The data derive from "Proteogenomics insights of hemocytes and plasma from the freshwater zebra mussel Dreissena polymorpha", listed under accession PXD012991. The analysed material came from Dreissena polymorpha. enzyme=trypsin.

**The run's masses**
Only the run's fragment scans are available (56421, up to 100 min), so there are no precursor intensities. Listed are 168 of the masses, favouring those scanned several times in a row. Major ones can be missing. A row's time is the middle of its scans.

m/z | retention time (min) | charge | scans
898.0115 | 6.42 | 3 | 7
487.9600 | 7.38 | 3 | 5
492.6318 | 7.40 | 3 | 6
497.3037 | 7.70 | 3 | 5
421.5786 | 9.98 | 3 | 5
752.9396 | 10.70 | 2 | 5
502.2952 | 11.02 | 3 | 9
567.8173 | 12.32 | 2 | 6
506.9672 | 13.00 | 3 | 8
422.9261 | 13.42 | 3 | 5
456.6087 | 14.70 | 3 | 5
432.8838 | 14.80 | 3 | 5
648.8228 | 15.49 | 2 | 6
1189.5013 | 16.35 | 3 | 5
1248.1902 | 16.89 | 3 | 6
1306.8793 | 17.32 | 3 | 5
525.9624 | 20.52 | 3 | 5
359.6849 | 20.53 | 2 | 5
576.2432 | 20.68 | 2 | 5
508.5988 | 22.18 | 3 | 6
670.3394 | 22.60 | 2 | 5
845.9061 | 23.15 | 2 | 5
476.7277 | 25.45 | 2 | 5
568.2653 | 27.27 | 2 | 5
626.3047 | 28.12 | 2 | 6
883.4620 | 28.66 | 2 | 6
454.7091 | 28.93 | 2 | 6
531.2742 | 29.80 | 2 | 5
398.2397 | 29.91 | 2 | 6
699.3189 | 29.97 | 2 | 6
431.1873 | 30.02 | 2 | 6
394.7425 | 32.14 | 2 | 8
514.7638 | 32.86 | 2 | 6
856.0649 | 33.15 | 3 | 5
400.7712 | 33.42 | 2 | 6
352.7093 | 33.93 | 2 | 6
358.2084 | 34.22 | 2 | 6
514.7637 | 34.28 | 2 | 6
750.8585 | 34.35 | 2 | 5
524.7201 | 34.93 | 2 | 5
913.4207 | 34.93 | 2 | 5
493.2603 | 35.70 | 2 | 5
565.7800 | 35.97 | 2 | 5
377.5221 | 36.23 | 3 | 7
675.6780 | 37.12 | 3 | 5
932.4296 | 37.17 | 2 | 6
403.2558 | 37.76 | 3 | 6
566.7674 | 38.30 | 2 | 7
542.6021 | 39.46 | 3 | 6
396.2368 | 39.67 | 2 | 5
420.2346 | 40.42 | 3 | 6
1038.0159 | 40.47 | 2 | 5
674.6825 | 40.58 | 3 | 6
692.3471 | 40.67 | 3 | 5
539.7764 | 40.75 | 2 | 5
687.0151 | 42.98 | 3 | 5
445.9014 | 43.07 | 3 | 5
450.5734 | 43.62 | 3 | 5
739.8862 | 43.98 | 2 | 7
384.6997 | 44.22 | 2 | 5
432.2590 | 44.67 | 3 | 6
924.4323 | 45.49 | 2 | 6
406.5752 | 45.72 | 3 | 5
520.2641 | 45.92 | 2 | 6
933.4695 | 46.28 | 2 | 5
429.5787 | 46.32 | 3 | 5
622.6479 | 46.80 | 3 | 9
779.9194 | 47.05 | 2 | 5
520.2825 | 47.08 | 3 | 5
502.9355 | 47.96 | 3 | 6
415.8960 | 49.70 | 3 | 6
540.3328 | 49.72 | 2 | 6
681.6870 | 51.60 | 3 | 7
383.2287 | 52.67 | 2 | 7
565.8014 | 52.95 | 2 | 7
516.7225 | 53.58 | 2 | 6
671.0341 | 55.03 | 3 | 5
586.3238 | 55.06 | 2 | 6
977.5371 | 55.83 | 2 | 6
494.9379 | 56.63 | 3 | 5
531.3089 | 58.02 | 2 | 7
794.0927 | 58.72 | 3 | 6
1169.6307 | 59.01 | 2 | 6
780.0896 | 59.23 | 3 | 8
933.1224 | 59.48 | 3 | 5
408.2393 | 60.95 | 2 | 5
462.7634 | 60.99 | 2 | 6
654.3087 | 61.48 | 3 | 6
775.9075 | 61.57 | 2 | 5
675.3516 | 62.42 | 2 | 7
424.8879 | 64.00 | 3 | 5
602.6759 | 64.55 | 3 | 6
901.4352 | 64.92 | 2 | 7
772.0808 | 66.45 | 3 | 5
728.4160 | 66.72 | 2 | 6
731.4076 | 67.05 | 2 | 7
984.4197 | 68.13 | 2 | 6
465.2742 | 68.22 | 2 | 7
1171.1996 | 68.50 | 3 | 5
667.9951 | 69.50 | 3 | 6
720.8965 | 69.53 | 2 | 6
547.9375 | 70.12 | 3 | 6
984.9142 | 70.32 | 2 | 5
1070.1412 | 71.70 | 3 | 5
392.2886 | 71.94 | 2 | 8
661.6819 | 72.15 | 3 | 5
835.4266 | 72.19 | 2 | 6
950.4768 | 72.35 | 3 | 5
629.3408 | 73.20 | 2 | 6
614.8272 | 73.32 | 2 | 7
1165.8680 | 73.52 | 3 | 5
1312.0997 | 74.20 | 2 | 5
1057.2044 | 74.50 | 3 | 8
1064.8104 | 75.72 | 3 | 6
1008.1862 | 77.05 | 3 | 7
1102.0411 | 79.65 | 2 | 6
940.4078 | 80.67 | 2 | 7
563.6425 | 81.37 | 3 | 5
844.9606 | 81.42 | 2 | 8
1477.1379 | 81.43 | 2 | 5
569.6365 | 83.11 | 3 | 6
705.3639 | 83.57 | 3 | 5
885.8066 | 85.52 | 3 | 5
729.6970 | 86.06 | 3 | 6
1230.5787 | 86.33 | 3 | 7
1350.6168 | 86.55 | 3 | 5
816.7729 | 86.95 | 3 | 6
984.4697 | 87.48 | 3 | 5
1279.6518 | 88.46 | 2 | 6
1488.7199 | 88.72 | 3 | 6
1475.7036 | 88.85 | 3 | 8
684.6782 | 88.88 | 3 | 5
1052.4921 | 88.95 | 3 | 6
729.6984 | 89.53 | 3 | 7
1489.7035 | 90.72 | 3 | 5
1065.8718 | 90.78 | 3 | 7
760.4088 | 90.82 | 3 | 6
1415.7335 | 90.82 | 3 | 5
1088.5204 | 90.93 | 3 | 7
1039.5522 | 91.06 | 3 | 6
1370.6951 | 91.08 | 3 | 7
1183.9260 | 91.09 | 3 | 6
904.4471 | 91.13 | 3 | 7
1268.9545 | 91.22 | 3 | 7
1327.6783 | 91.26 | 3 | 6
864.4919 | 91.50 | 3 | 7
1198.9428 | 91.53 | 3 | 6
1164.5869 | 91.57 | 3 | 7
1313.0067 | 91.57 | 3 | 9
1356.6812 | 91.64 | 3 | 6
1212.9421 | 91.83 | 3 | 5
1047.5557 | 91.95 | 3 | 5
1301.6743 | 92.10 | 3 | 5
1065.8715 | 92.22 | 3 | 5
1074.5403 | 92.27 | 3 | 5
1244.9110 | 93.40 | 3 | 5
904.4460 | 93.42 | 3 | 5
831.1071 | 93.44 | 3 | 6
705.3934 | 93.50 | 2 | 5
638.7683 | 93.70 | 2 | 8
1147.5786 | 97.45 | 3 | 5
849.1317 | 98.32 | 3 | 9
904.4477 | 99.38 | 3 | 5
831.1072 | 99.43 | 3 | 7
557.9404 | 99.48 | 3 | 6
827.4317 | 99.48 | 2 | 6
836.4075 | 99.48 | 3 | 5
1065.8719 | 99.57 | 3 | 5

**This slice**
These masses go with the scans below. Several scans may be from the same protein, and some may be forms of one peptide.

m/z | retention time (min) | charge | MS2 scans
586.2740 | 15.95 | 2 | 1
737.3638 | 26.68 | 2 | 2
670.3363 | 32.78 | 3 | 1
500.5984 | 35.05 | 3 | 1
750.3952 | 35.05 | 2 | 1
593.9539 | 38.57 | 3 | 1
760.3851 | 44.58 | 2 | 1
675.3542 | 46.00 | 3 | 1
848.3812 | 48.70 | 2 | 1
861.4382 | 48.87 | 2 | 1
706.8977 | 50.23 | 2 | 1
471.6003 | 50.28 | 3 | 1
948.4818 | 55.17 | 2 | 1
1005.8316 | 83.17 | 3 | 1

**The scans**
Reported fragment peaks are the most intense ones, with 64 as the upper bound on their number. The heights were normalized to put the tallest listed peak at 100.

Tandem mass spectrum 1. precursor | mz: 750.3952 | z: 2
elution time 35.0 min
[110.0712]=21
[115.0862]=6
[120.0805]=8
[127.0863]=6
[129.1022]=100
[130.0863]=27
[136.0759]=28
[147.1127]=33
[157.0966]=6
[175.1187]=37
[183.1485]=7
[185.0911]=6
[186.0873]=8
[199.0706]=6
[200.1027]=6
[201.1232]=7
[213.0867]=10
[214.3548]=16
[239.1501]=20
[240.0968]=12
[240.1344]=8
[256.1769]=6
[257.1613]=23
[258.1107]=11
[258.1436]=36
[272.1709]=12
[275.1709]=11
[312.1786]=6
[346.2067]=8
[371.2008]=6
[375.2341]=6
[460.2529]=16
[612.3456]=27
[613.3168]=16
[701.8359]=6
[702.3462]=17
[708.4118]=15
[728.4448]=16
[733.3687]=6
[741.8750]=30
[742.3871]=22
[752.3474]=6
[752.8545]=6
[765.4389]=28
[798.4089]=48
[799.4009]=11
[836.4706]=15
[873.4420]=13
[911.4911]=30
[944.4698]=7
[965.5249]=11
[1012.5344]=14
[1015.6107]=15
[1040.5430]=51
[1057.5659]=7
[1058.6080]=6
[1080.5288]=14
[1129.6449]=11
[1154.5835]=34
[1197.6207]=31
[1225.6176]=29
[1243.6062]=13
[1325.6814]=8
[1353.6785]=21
Proposed sequence: VRDLQGELENAQK (confident, 99%)
Labelled peaks: 129.1022 (y1-H2O); 1040.5430 (b9); 798.4089 (b7); 258.1436 (y2-NH3); 1154.5835 (b10); 147.1127 (y1); 1197.6207 (a11); 741.8750 (prec-NH3²⁺); 911.4911 (b8); 1225.6176 (b11); 612.3456 (b5); 130.0863 (y1-NH3); 257.1613 (y2-H2O); 1353.6785 (b12); 239.1501 (b2-NH3); 613.3168 (b11²⁺); 460.2529 (y4); 275.1709 (y2); 186.0873 (QG internal); 346.2067 (y3); 1325.6814 (a12); 256.1769 (b2); 371.2008 (b3); 200.1027 (AQ internal)
Probable second peptide in the scan: QEYDEAGPSIVHR (2+), giving 175.1187 (y1); 258.1107 (b2); 312.1786 (y2); 708.4118 (y6); 765.4389 (y7); 836.4706 (y8); 1243.6062 (y11)

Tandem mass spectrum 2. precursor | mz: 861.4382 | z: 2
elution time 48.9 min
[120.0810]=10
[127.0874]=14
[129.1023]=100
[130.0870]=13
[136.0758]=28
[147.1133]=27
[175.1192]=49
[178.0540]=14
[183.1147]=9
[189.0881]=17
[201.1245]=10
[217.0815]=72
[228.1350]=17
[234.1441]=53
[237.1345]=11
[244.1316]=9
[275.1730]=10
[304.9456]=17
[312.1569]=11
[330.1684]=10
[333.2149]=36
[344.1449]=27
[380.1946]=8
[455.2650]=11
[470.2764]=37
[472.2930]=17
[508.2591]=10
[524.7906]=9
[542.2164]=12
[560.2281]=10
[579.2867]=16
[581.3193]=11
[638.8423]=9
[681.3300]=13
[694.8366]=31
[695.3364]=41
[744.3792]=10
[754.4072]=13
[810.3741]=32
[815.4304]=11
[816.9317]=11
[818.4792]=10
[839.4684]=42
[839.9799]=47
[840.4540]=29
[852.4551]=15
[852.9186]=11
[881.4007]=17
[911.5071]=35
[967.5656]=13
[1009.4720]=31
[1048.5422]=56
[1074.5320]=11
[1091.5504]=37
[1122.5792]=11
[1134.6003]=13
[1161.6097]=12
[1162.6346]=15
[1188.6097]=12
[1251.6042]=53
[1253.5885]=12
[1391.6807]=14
Proposed sequence: SEIDDLHAQIEHVSK via the M+1 peak (fairly confident, 90%)
Labelled peaks: 129.1023 (y1-H2O); 217.0815 (b2); 1048.5422 (y9); 1251.6042 (b11); 234.1441 (y2); 695.3364 (b12²⁺+i); 470.2764 (y4); 333.2149 (y3); 911.5071 (y8); 810.3741 (b7); 1009.4720 (b9); 694.8366 (b12²⁺); 840.4540 (y7); 344.1449 (IDD internal); 147.1133 (y1); 881.4007 (b8); 189.0881 (a2); 1391.6807 (y12); 130.0870 (y1-NH3); 542.2164 (b5-H2O); 581.3193 (y10²⁺); 237.1345 (HV internal); 312.1569 (b3-H2O); 330.1684 (b3); 560.2281 (b5); 508.2591 (QIEH internal); 744.3792 (y13-NH3²⁺); 638.8423 (y11²⁺); 524.7906 (y9²⁺); 380.1946 (IEH internal)

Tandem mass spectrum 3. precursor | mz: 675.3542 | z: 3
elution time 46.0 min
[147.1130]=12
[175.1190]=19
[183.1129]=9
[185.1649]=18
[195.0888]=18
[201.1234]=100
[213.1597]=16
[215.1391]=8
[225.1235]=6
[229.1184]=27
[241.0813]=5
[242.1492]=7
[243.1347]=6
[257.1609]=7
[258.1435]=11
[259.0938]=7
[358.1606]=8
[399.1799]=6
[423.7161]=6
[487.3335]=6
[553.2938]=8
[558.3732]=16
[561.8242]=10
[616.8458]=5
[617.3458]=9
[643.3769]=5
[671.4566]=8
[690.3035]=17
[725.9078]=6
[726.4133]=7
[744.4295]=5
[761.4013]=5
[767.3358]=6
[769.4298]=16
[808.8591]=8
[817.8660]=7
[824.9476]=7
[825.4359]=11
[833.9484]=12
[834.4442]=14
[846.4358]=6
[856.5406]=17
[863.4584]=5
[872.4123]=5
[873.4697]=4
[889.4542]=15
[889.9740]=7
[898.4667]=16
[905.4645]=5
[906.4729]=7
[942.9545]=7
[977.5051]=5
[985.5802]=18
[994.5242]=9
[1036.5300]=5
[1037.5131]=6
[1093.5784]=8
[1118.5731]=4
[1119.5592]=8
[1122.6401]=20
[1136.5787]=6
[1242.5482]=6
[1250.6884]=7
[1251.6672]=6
Proposed sequence: DLEESSLQHEGQIAALRK (confident, 99%)
Labelled peaks: 201.1234 (a2); 229.1184 (b2); 1122.6401 (y10); 985.5802 (y9); 856.5406 (y8); 558.3732 (y5); 769.4298 (y14²⁺); 898.4667 (y16²⁺); 889.4542 (y16-H2O²⁺); 834.4442 (y15²⁺+i); 147.1130 (y1); 833.9484 (y15²⁺); 825.4359 (y15-NH3²⁺); 561.8242 (y10²⁺); 617.3458 (y11-NH3²⁺); 215.1391 (LE-CO internal); 358.1606 (b3); 671.4566 (y6); 242.1492 (LQ internal); 824.9476 (y15-H2O²⁺); 726.4133 (y13²⁺+i); 259.0938 (EE internal); 1250.6884 (y11); 725.9078 (y13²⁺); 487.3335 (y4); 225.1235 (LE-H2O internal); 243.1347 (LE internal); 241.0813 (EE-H2O internal); 616.8458 (y11-H2O²⁺)

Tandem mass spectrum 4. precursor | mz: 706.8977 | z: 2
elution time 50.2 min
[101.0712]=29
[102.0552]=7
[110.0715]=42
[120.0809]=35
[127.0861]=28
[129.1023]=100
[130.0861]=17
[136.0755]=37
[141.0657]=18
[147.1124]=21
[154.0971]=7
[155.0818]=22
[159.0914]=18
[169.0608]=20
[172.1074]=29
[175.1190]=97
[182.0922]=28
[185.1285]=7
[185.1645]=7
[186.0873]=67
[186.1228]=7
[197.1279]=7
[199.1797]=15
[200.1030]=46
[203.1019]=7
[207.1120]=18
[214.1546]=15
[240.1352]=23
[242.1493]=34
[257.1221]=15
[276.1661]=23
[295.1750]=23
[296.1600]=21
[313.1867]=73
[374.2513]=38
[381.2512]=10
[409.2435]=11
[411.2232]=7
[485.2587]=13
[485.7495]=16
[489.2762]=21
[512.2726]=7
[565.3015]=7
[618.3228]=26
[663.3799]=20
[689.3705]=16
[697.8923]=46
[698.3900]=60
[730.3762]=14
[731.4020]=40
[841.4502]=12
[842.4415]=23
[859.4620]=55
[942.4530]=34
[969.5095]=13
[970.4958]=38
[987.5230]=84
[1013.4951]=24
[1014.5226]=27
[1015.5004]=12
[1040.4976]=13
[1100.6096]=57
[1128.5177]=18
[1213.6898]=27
Proposed sequence: QALLQQLEDAKR (confident, 99%)
Labelled peaks: 175.1190 (y1); 987.5230 (y8); 313.1867 (b3); 698.3900 (prec-NH3²⁺); 1100.6096 (y9); 859.4620 (y7); 200.1030 (b2); 697.8923 (prec-H2O²⁺); 731.4020 (y6); 374.2513 (y3); 970.4958 (y8-NH3); 242.1493 (LQ internal); 101.0712 (a1); 172.1074 (a2); 182.0922 (b2-H2O); 1213.6898 (y10); 618.3228 (y5); 295.1750 (b3-H2O); 842.4415 (y7-NH3); 489.2762 (y4); 296.1600 (b3-NH3); 485.7495 (y8-NH3²⁺); 257.1221 (QQ internal); 214.1546 (LQ-CO internal); 485.2587 (y8-H2O²⁺); 969.5095 (y8-H2O); 841.4502 (y7-H2O); 409.2435 (b4-NH3); 102.0552 (imm. E); 185.1285 (AL internal)
Probable second peptide in the scan: ANVDAPDFATTYK (2+), giving 147.1124 (y1); 186.0873 (b2); 411.2232 (y3); 512.2726 (y4); 730.3762 (y6); 942.4530 (y8); 1013.4951 (y9); 1128.5177 (y10)

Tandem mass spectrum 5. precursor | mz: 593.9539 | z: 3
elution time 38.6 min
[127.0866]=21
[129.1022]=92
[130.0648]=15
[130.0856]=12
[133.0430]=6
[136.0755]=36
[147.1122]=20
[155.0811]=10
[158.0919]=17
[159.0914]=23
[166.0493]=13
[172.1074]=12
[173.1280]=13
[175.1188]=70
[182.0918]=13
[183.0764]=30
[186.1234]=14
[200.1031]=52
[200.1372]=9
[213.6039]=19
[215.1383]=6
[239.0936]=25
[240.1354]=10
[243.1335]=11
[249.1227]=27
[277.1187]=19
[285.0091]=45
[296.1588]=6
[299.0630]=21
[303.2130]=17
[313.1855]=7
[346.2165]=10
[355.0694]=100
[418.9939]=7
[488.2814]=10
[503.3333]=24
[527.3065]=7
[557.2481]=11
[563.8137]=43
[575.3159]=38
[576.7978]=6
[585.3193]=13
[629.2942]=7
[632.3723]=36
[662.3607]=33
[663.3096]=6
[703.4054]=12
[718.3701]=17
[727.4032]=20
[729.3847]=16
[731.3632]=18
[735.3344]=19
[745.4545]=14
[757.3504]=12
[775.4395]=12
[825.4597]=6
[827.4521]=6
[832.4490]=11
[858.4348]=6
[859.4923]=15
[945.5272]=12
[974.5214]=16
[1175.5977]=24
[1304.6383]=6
Proposed sequence: AQFEESNDNIESLKR (confident, 99%)
Labelled peaks: 175.1188 (y1); 200.1031 (b2); 632.3723 (y5); 183.0764 (b2-NH3); 1175.5977 (y10); 503.3333 (y4); 303.2130 (y2); 158.0919 (y1-NH3); 974.5214 (y8); 859.4923 (y7); 745.4545 (y6); 182.0918 (b2-H2O); 172.1074 (a2); 200.1372 (y3-NH3²⁺); 1304.6383 (y11)

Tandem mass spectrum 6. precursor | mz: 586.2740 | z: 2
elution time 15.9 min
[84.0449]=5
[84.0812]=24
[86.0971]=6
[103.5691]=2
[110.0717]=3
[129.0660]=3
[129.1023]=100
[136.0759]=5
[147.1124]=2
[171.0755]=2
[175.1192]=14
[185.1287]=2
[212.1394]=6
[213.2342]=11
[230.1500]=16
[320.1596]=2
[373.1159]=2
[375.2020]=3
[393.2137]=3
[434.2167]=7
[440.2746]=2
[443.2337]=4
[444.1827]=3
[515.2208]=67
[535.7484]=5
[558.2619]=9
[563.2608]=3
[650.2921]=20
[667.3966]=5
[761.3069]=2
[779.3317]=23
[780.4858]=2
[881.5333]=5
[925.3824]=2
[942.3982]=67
Proposed sequence: TKYESEGMAR (confident, 99%)
Labelled peaks: 942.3982 (y8); 84.0812 (imm. K-NH3); 779.3317 (y7); 650.2921 (y6); 230.1500 (b2); 175.1192 (y1); 434.2167 (y4); 212.1394 (b2-H2O); 84.0449 (imm. E-H2O); 535.7484 (y9²⁺); 136.0759 (imm. Y); 393.2137 (b3); 375.2020 (b3-H2O); 563.2608 (y5)

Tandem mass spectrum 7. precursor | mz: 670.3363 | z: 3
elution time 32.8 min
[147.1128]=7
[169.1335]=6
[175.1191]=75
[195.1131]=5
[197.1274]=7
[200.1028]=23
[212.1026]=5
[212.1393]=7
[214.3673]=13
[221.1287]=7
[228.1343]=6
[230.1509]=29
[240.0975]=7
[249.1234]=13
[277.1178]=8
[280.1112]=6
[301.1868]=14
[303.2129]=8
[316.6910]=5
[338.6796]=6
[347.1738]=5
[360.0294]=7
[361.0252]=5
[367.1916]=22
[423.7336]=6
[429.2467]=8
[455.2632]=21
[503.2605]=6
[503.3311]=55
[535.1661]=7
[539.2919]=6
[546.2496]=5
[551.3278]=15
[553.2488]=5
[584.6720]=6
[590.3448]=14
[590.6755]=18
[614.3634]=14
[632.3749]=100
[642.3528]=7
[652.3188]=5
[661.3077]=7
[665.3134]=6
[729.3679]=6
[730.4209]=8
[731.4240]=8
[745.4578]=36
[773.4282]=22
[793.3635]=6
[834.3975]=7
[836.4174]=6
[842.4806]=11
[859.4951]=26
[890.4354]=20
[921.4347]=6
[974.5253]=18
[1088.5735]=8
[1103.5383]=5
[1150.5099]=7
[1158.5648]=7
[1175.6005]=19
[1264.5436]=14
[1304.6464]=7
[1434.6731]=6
Against scan 5, the neutral mass is about 229.15 Da heavier. Shared peaks include that scan's y2, y4, y5, y6, y7, y8, y10 and y11. Moved by the same mass: scan 5's b2 to 429.2467 (b4 here).
Proposed sequence: TKAQFEESNDNIESLKR (confident, 99%)
Labelled peaks: 632.3749 (y5); 175.1191 (y1); 503.3311 (y4); 745.4578 (y6); 230.1509 (b2); 859.4951 (y7); 200.1028 (AQ internal); 890.4354 (y15²⁺); 1175.6005 (y10); 974.5253 (y8); 614.3634 (y5-H2O); 301.1868 (b3); 1264.5436 (b11); 249.1234 (FE-CO internal); 842.4806 (y7-NH3); 1088.5735 (y9); 429.2467 (b4); 277.1178 (FE internal); 303.2129 (y2); 212.1393 (b2-H2O); 834.3975 (b7); 1304.6464 (y11); 1158.5648 (y10-NH3); 1150.5099 (b10); 921.4347 (b8); 228.1343 (NI internal); 347.1738 (AQF internal); 316.6910 (y5²⁺)

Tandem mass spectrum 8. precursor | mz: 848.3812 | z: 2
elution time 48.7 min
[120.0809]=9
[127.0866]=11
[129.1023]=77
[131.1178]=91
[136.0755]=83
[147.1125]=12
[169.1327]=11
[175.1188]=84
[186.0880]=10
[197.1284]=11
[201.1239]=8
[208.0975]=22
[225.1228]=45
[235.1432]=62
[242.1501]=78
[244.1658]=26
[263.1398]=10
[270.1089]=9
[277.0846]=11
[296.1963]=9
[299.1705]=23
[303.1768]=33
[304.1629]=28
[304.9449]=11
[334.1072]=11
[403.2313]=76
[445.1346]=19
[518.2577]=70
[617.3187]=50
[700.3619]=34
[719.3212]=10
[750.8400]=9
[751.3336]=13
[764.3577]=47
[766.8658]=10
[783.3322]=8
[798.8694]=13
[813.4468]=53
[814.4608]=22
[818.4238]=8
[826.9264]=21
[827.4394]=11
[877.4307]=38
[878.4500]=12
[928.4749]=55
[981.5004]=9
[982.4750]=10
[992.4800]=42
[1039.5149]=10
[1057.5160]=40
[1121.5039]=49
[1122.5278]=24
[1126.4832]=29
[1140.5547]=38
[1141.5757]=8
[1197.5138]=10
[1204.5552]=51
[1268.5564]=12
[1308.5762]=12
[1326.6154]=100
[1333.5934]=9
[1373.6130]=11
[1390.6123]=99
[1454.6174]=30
Proposed sequence: LQGEM[Oxidation]EDLM[Oxidation]VDVER (confident, 99%)
Labelled peaks: 1390.6123 (y12-CH4SO); 175.1188 (y1); 242.1501 (b2); 403.2313 (y3); 518.2577 (y4); 928.4749 (y8-CH4SO); 813.4468 (y7-CH4SO); 1204.5552 (y10-CH4SO); 617.3187 (y5); 1121.5039 (y9); 764.3577 (y6); 225.1228 (b2-NH3); 992.4800 (y8); 1057.5160 (y9-CH4SO); 877.4307 (y7); 700.3619 (y6-CH4SO); 1454.6174 (y12); 304.1629 (y2); 299.1705 (b3); 1268.5564 (y10); 334.1072 (GEM[Oxidation] internal); 1333.5934 (y11-CH4SO); 783.3322 (y13-NH3²⁺)

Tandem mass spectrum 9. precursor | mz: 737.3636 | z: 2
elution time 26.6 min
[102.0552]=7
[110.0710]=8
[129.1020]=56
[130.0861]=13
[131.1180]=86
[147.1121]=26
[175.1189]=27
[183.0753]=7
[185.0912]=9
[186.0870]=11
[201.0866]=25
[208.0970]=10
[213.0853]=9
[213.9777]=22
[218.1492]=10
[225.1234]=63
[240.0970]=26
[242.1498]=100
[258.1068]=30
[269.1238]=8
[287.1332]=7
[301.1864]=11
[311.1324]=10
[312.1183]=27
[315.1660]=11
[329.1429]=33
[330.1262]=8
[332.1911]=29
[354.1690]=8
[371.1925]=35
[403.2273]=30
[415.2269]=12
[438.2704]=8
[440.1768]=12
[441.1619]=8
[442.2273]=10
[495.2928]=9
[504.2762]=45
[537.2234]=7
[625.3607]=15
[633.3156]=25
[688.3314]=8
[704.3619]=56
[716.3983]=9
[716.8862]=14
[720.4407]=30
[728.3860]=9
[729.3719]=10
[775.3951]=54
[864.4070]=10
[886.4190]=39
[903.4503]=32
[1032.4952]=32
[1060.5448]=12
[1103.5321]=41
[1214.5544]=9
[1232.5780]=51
Proposed sequence: LQEAEQAAETANAK (confident, 99%)
Labelled peaks: 242.1498 (b2); 225.1234 (b2-NH3); 704.3619 (y7); 129.1020 (y1-H2O); 775.3951 (y8); 1232.5780 (y12); 504.2762 (y5); 1103.5321 (y11); 886.4190 (y9-NH3); 371.1925 (b3); 329.1429 (QEA internal); 1032.4952 (y10); 903.4503 (y9); 403.2273 (y4); 258.1068 (QE internal); 332.1911 (y3); 312.1183 (EAE-H2O internal); 240.0970 (QE-H2O internal); 147.1121 (y1); 633.3156 (y6); 201.0866 (EA internal); 130.0861 (y1-NH3); 186.0870 (AN internal); 315.1660 (y3-NH3); 218.1492 (y2); 442.2273 (b4); 311.1324 (QEA-H2O internal); 1214.5544 (y12-H2O); 330.1262 (EAE internal); 354.1690 (b3-NH3); 269.1238 (TAN-H2O internal); 287.1332 (TAN internal); 183.0753 (EA-H2O internal); 102.0552 (imm. E)

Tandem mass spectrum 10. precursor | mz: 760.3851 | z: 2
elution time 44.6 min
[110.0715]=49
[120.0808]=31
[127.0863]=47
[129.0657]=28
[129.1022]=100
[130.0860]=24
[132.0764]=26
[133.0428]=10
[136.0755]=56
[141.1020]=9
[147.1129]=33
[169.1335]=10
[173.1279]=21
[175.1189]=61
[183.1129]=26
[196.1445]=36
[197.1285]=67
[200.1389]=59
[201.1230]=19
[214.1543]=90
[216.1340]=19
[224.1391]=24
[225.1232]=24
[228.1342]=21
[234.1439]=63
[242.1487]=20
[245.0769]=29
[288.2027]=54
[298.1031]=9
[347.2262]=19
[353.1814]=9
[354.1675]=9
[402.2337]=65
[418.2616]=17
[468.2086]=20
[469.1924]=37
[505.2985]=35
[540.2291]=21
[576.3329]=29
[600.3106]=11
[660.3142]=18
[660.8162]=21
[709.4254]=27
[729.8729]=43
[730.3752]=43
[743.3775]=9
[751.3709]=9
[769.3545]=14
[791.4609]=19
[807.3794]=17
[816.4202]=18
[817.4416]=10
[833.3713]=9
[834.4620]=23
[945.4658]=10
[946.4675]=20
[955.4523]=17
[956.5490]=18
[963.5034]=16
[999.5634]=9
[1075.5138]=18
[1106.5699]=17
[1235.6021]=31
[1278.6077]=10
Proposed sequence: QIEDAESK[Carbamyl]ASALSK (fairly confident, 90%)
Labelled peaks: 129.1022 (y1-H2O); 214.1543 (a2); 234.1439 (y2); 469.1924 (b4-NH3); 505.2985 (y5); 147.1129 (y1); 576.3329 (y6); 224.1391 (b2-H2O); 225.1232 (b2-NH3); 130.0860 (y1-NH3); 834.4620 (y8); 540.2291 (b5-NH3); 242.1487 (b2); 946.4675 (y9-NH3); 468.2086 (b4-H2O); 216.1340 (y2-H2O); 347.2262 (y3); 418.2616 (y4); 963.5034 (y9); 1278.6077 (y12); 817.4416 (y8-NH3); 354.1675 (b3-NH3); 353.1814 (b3-H2O); 751.3709 (prec-H2O²⁺)

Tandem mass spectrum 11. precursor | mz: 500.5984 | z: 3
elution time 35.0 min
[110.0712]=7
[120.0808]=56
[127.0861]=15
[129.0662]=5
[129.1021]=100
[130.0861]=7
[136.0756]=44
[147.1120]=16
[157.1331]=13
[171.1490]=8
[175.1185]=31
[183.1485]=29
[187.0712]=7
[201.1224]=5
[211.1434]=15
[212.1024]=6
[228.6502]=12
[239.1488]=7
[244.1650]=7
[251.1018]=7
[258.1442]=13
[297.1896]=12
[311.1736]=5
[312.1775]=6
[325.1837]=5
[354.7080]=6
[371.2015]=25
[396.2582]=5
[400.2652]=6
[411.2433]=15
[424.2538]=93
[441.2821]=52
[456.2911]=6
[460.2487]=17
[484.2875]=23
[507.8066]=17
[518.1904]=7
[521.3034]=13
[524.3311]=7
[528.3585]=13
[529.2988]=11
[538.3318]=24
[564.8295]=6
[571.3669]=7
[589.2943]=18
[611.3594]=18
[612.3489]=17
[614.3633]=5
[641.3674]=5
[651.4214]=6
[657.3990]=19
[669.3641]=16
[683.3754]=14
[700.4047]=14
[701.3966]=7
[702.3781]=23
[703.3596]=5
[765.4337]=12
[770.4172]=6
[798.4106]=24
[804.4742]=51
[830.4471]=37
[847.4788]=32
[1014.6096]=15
Same neutral mass as scan 1, in a different charge state and at about the same time. Recurring here: scan 1's b3, b5, b7, y1 and y4.
Proposed sequence: VRDLQGELENAQK (confident, 99%)
Labelled peaks: 129.1021 (y1-H2O); 120.0808 (b2-NH3²⁺); 371.2015 (b3); 798.4106 (b7); 702.3781 (y6); 484.2875 (b4); 589.2943 (y5); 460.2487 (y4); 612.3489 (b5); 147.1120 (y1); 669.3641 (b6); 258.1442 (y2-NH3); 130.0861 (y1-NH3); 239.1488 (b2-NH3); 770.4172 (a7); 456.2911 (a4)
Probable second peptide in the scan: QEYDEAGPSIVHR (3+), giving 175.1185 (y1); 312.1775 (y2); 411.2433 (y3); 524.3311 (y4); 611.3594 (y5); 765.4337 (y7)

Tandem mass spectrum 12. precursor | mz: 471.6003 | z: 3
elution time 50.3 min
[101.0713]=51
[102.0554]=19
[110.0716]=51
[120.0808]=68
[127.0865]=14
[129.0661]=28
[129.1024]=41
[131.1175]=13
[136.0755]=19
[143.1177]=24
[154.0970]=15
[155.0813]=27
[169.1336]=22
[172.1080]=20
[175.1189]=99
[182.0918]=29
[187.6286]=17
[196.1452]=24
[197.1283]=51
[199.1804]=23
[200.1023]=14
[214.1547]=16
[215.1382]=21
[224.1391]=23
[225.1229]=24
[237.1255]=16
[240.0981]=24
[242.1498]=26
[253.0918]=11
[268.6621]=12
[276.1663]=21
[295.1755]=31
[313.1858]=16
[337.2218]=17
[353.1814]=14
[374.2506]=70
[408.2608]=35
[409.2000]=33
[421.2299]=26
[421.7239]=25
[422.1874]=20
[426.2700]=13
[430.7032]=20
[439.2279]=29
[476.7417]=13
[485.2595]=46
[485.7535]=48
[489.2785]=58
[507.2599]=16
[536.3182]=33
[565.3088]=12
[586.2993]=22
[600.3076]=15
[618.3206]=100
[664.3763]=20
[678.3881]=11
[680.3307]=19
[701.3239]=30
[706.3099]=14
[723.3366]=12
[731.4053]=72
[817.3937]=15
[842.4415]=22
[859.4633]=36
The same neutral mass as scan 4, in a different charge state and at about the same time. Recurring here: that scan's b2, b3, y1, y3, y4, y5, y6 and y7.
Proposed sequence: QALLQQLEDAKR (confident, 99%)
Labelled peaks: 618.3206 (y5); 175.1189 (y1); 731.4053 (y6); 374.2506 (y3); 489.2785 (y4); 101.0713 (a1); 485.7535 (y8-NH3²⁺); 485.2595 (y8-H2O²⁺); 859.4633 (y7); 408.2608 (b4-H2O); 536.3182 (b5-H2O); 295.1755 (b3-H2O); 182.0918 (b2-H2O); 421.2299 (y7-H2O²⁺); 242.1498 (LQ internal); 421.7239 (y7-NH3²⁺); 842.4415 (y7-NH3); 172.1080 (a2); 664.3763 (b6-H2O); 102.0554 (imm. E); 187.6286 (y3²⁺); 214.1547 (LQ-CO internal); 313.1858 (b3); 600.3076 (y5-H2O); 200.1023 (b2); 426.2700 (b4)

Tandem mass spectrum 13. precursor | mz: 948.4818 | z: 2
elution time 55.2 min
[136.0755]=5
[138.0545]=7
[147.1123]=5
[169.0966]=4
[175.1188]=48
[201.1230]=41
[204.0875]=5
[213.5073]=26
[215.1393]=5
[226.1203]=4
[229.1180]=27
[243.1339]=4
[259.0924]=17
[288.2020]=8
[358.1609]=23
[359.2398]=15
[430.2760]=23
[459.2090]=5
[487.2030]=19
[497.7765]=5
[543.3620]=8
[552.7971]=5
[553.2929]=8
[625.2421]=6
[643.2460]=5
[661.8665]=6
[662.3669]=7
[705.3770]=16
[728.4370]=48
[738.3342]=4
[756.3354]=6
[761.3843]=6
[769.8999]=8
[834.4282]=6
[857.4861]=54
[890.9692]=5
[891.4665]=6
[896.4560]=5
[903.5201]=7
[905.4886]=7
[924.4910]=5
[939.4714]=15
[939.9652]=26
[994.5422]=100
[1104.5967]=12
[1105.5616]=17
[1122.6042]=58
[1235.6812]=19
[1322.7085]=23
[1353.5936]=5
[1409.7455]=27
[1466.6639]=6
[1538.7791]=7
Compared with scan 3, this peptide measures about 128.09 Da lighter. Recurring here: scan 3's b2 and b3. Moved by the same mass: scan 3's y4 to 359.2398 (y3 here), y5 to 430.2760 (y4 here), y6 to 543.3620 (y5 here), y8 to 728.4370 (y7 here), y9 to 857.4861 (y8 here).
Proposed sequence: DLEESSLQHEGQIAALR (fairly confident, 90%)
Labelled peaks: 994.5422 (y9); 1122.6042 (y10); 857.4861 (y8); 728.4370 (y7); 175.1188 (y1); 201.1230 (a2); 229.1180 (b2); 1409.7455 (y13); 939.9652 (prec-NH3²⁺); 1322.7085 (y12); 358.1609 (b3); 430.2760 (y4); 1235.6812 (y11); 487.2030 (b4); 259.0924 (EE internal); 1105.5616 (y10-NH3); 705.3770 (y13²⁺); 939.4714 (prec-H2O²⁺); 359.2398 (y3); 1104.5967 (y10-H2O); 553.2929 (y10-NH3²⁺); 288.2020 (y2); 769.8999 (y14²⁺); 543.3620 (y5); 662.3669 (y12²⁺+i); 1538.7791 (y14); 834.4282 (y15²⁺); 891.4665 (y16²⁺+i); 1466.6639 (b13); 661.8665 (y12²⁺); 756.3354 (b7-H2O); 761.3843 (y14-NH3²⁺); 497.7765 (y9²⁺); 1353.5936 (b12); 552.7971 (y10-H2O²⁺); 643.2460 (b6-H2O); 459.2090 (a4); 215.1393 (LE-CO internal); 890.9692 (y16²⁺); 243.1339 (LE internal)

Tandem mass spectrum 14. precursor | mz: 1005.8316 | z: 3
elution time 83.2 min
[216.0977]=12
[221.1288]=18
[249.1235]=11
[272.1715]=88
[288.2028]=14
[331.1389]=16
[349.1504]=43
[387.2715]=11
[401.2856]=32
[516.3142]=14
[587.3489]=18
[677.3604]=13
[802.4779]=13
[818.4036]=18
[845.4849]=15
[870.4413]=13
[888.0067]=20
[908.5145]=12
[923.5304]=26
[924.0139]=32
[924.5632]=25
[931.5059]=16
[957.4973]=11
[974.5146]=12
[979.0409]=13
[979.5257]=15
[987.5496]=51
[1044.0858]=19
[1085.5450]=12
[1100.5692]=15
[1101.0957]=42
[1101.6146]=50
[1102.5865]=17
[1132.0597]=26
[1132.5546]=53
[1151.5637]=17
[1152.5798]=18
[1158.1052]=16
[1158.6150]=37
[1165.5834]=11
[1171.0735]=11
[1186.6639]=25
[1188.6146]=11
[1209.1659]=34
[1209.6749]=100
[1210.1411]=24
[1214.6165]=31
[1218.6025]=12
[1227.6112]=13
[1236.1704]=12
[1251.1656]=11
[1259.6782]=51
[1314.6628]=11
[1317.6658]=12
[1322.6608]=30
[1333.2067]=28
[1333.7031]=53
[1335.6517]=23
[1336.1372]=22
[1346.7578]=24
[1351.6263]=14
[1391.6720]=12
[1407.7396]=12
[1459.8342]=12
Proposed sequence: none found

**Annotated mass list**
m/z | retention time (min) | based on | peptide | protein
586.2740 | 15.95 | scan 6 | TKYESEGMAR | Myosin tail domain-containing protein (A0A9D4MAI0)
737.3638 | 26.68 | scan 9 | LQEAEQAAETANAK | Myosin tail domain-containing protein (A0A9D4MAI0)
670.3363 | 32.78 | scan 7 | TKAQFEESNDNIESLKR | Myosin tail domain-containing protein (A0A9D4MAI0)
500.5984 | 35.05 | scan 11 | VRDLQGELENAQK | Myosin tail domain-containing protein (A0A9D4MAI0)
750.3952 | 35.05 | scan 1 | VRDLQGELENAQK | Myosin tail domain-containing protein (A0A9D4MAI0)
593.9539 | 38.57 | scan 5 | AQFEESNDNIESLKR | Myosin tail domain-containing protein (A0A9D4MAI0)
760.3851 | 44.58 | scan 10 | QIEDAESK[Carbamyl]ASALSK | Myosin tail domain-containing protein (A0A9D4MAI0)
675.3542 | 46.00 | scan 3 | DLEESSLQHEGQIAALRK | Myosin tail domain-containing protein (A0A9D4MAI0)
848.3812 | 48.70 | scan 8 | LQGEM[Oxidation]EDLM[Oxidation]VDVER | Myosin tail domain-containing protein (A0A9D4MAI0)
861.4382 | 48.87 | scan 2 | SEIDDLHAQIEHVSK via the M+1 peak | Myosin tail domain-containing protein (A0A9D4MAI0)
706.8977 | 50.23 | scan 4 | QALLQQLEDAKR | Myosin tail domain-containing protein (A0A9D4MAI0)
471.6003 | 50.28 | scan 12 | QALLQQLEDAKR | Myosin tail domain-containing protein (A0A9D4MAI0)
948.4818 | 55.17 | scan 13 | DLEESSLQHEGQIAALR | Myosin tail domain-containing protein (A0A9D4MAI0)
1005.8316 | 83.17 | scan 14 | no label | -

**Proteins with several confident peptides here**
- Scans 1, 2, 3, 4, 5, 6, 7, 8, 9, 10, 11, 12 and 13: 11 peptides of Myosin tail domain-containing protein (DPMN_036197, A0A9D4MAI0). These scans cover residues 381-398, 430-444, 494-507, 510-521, 577-586, 601-614, 625-638, 664-676 and 688-704 of its 1180 residues.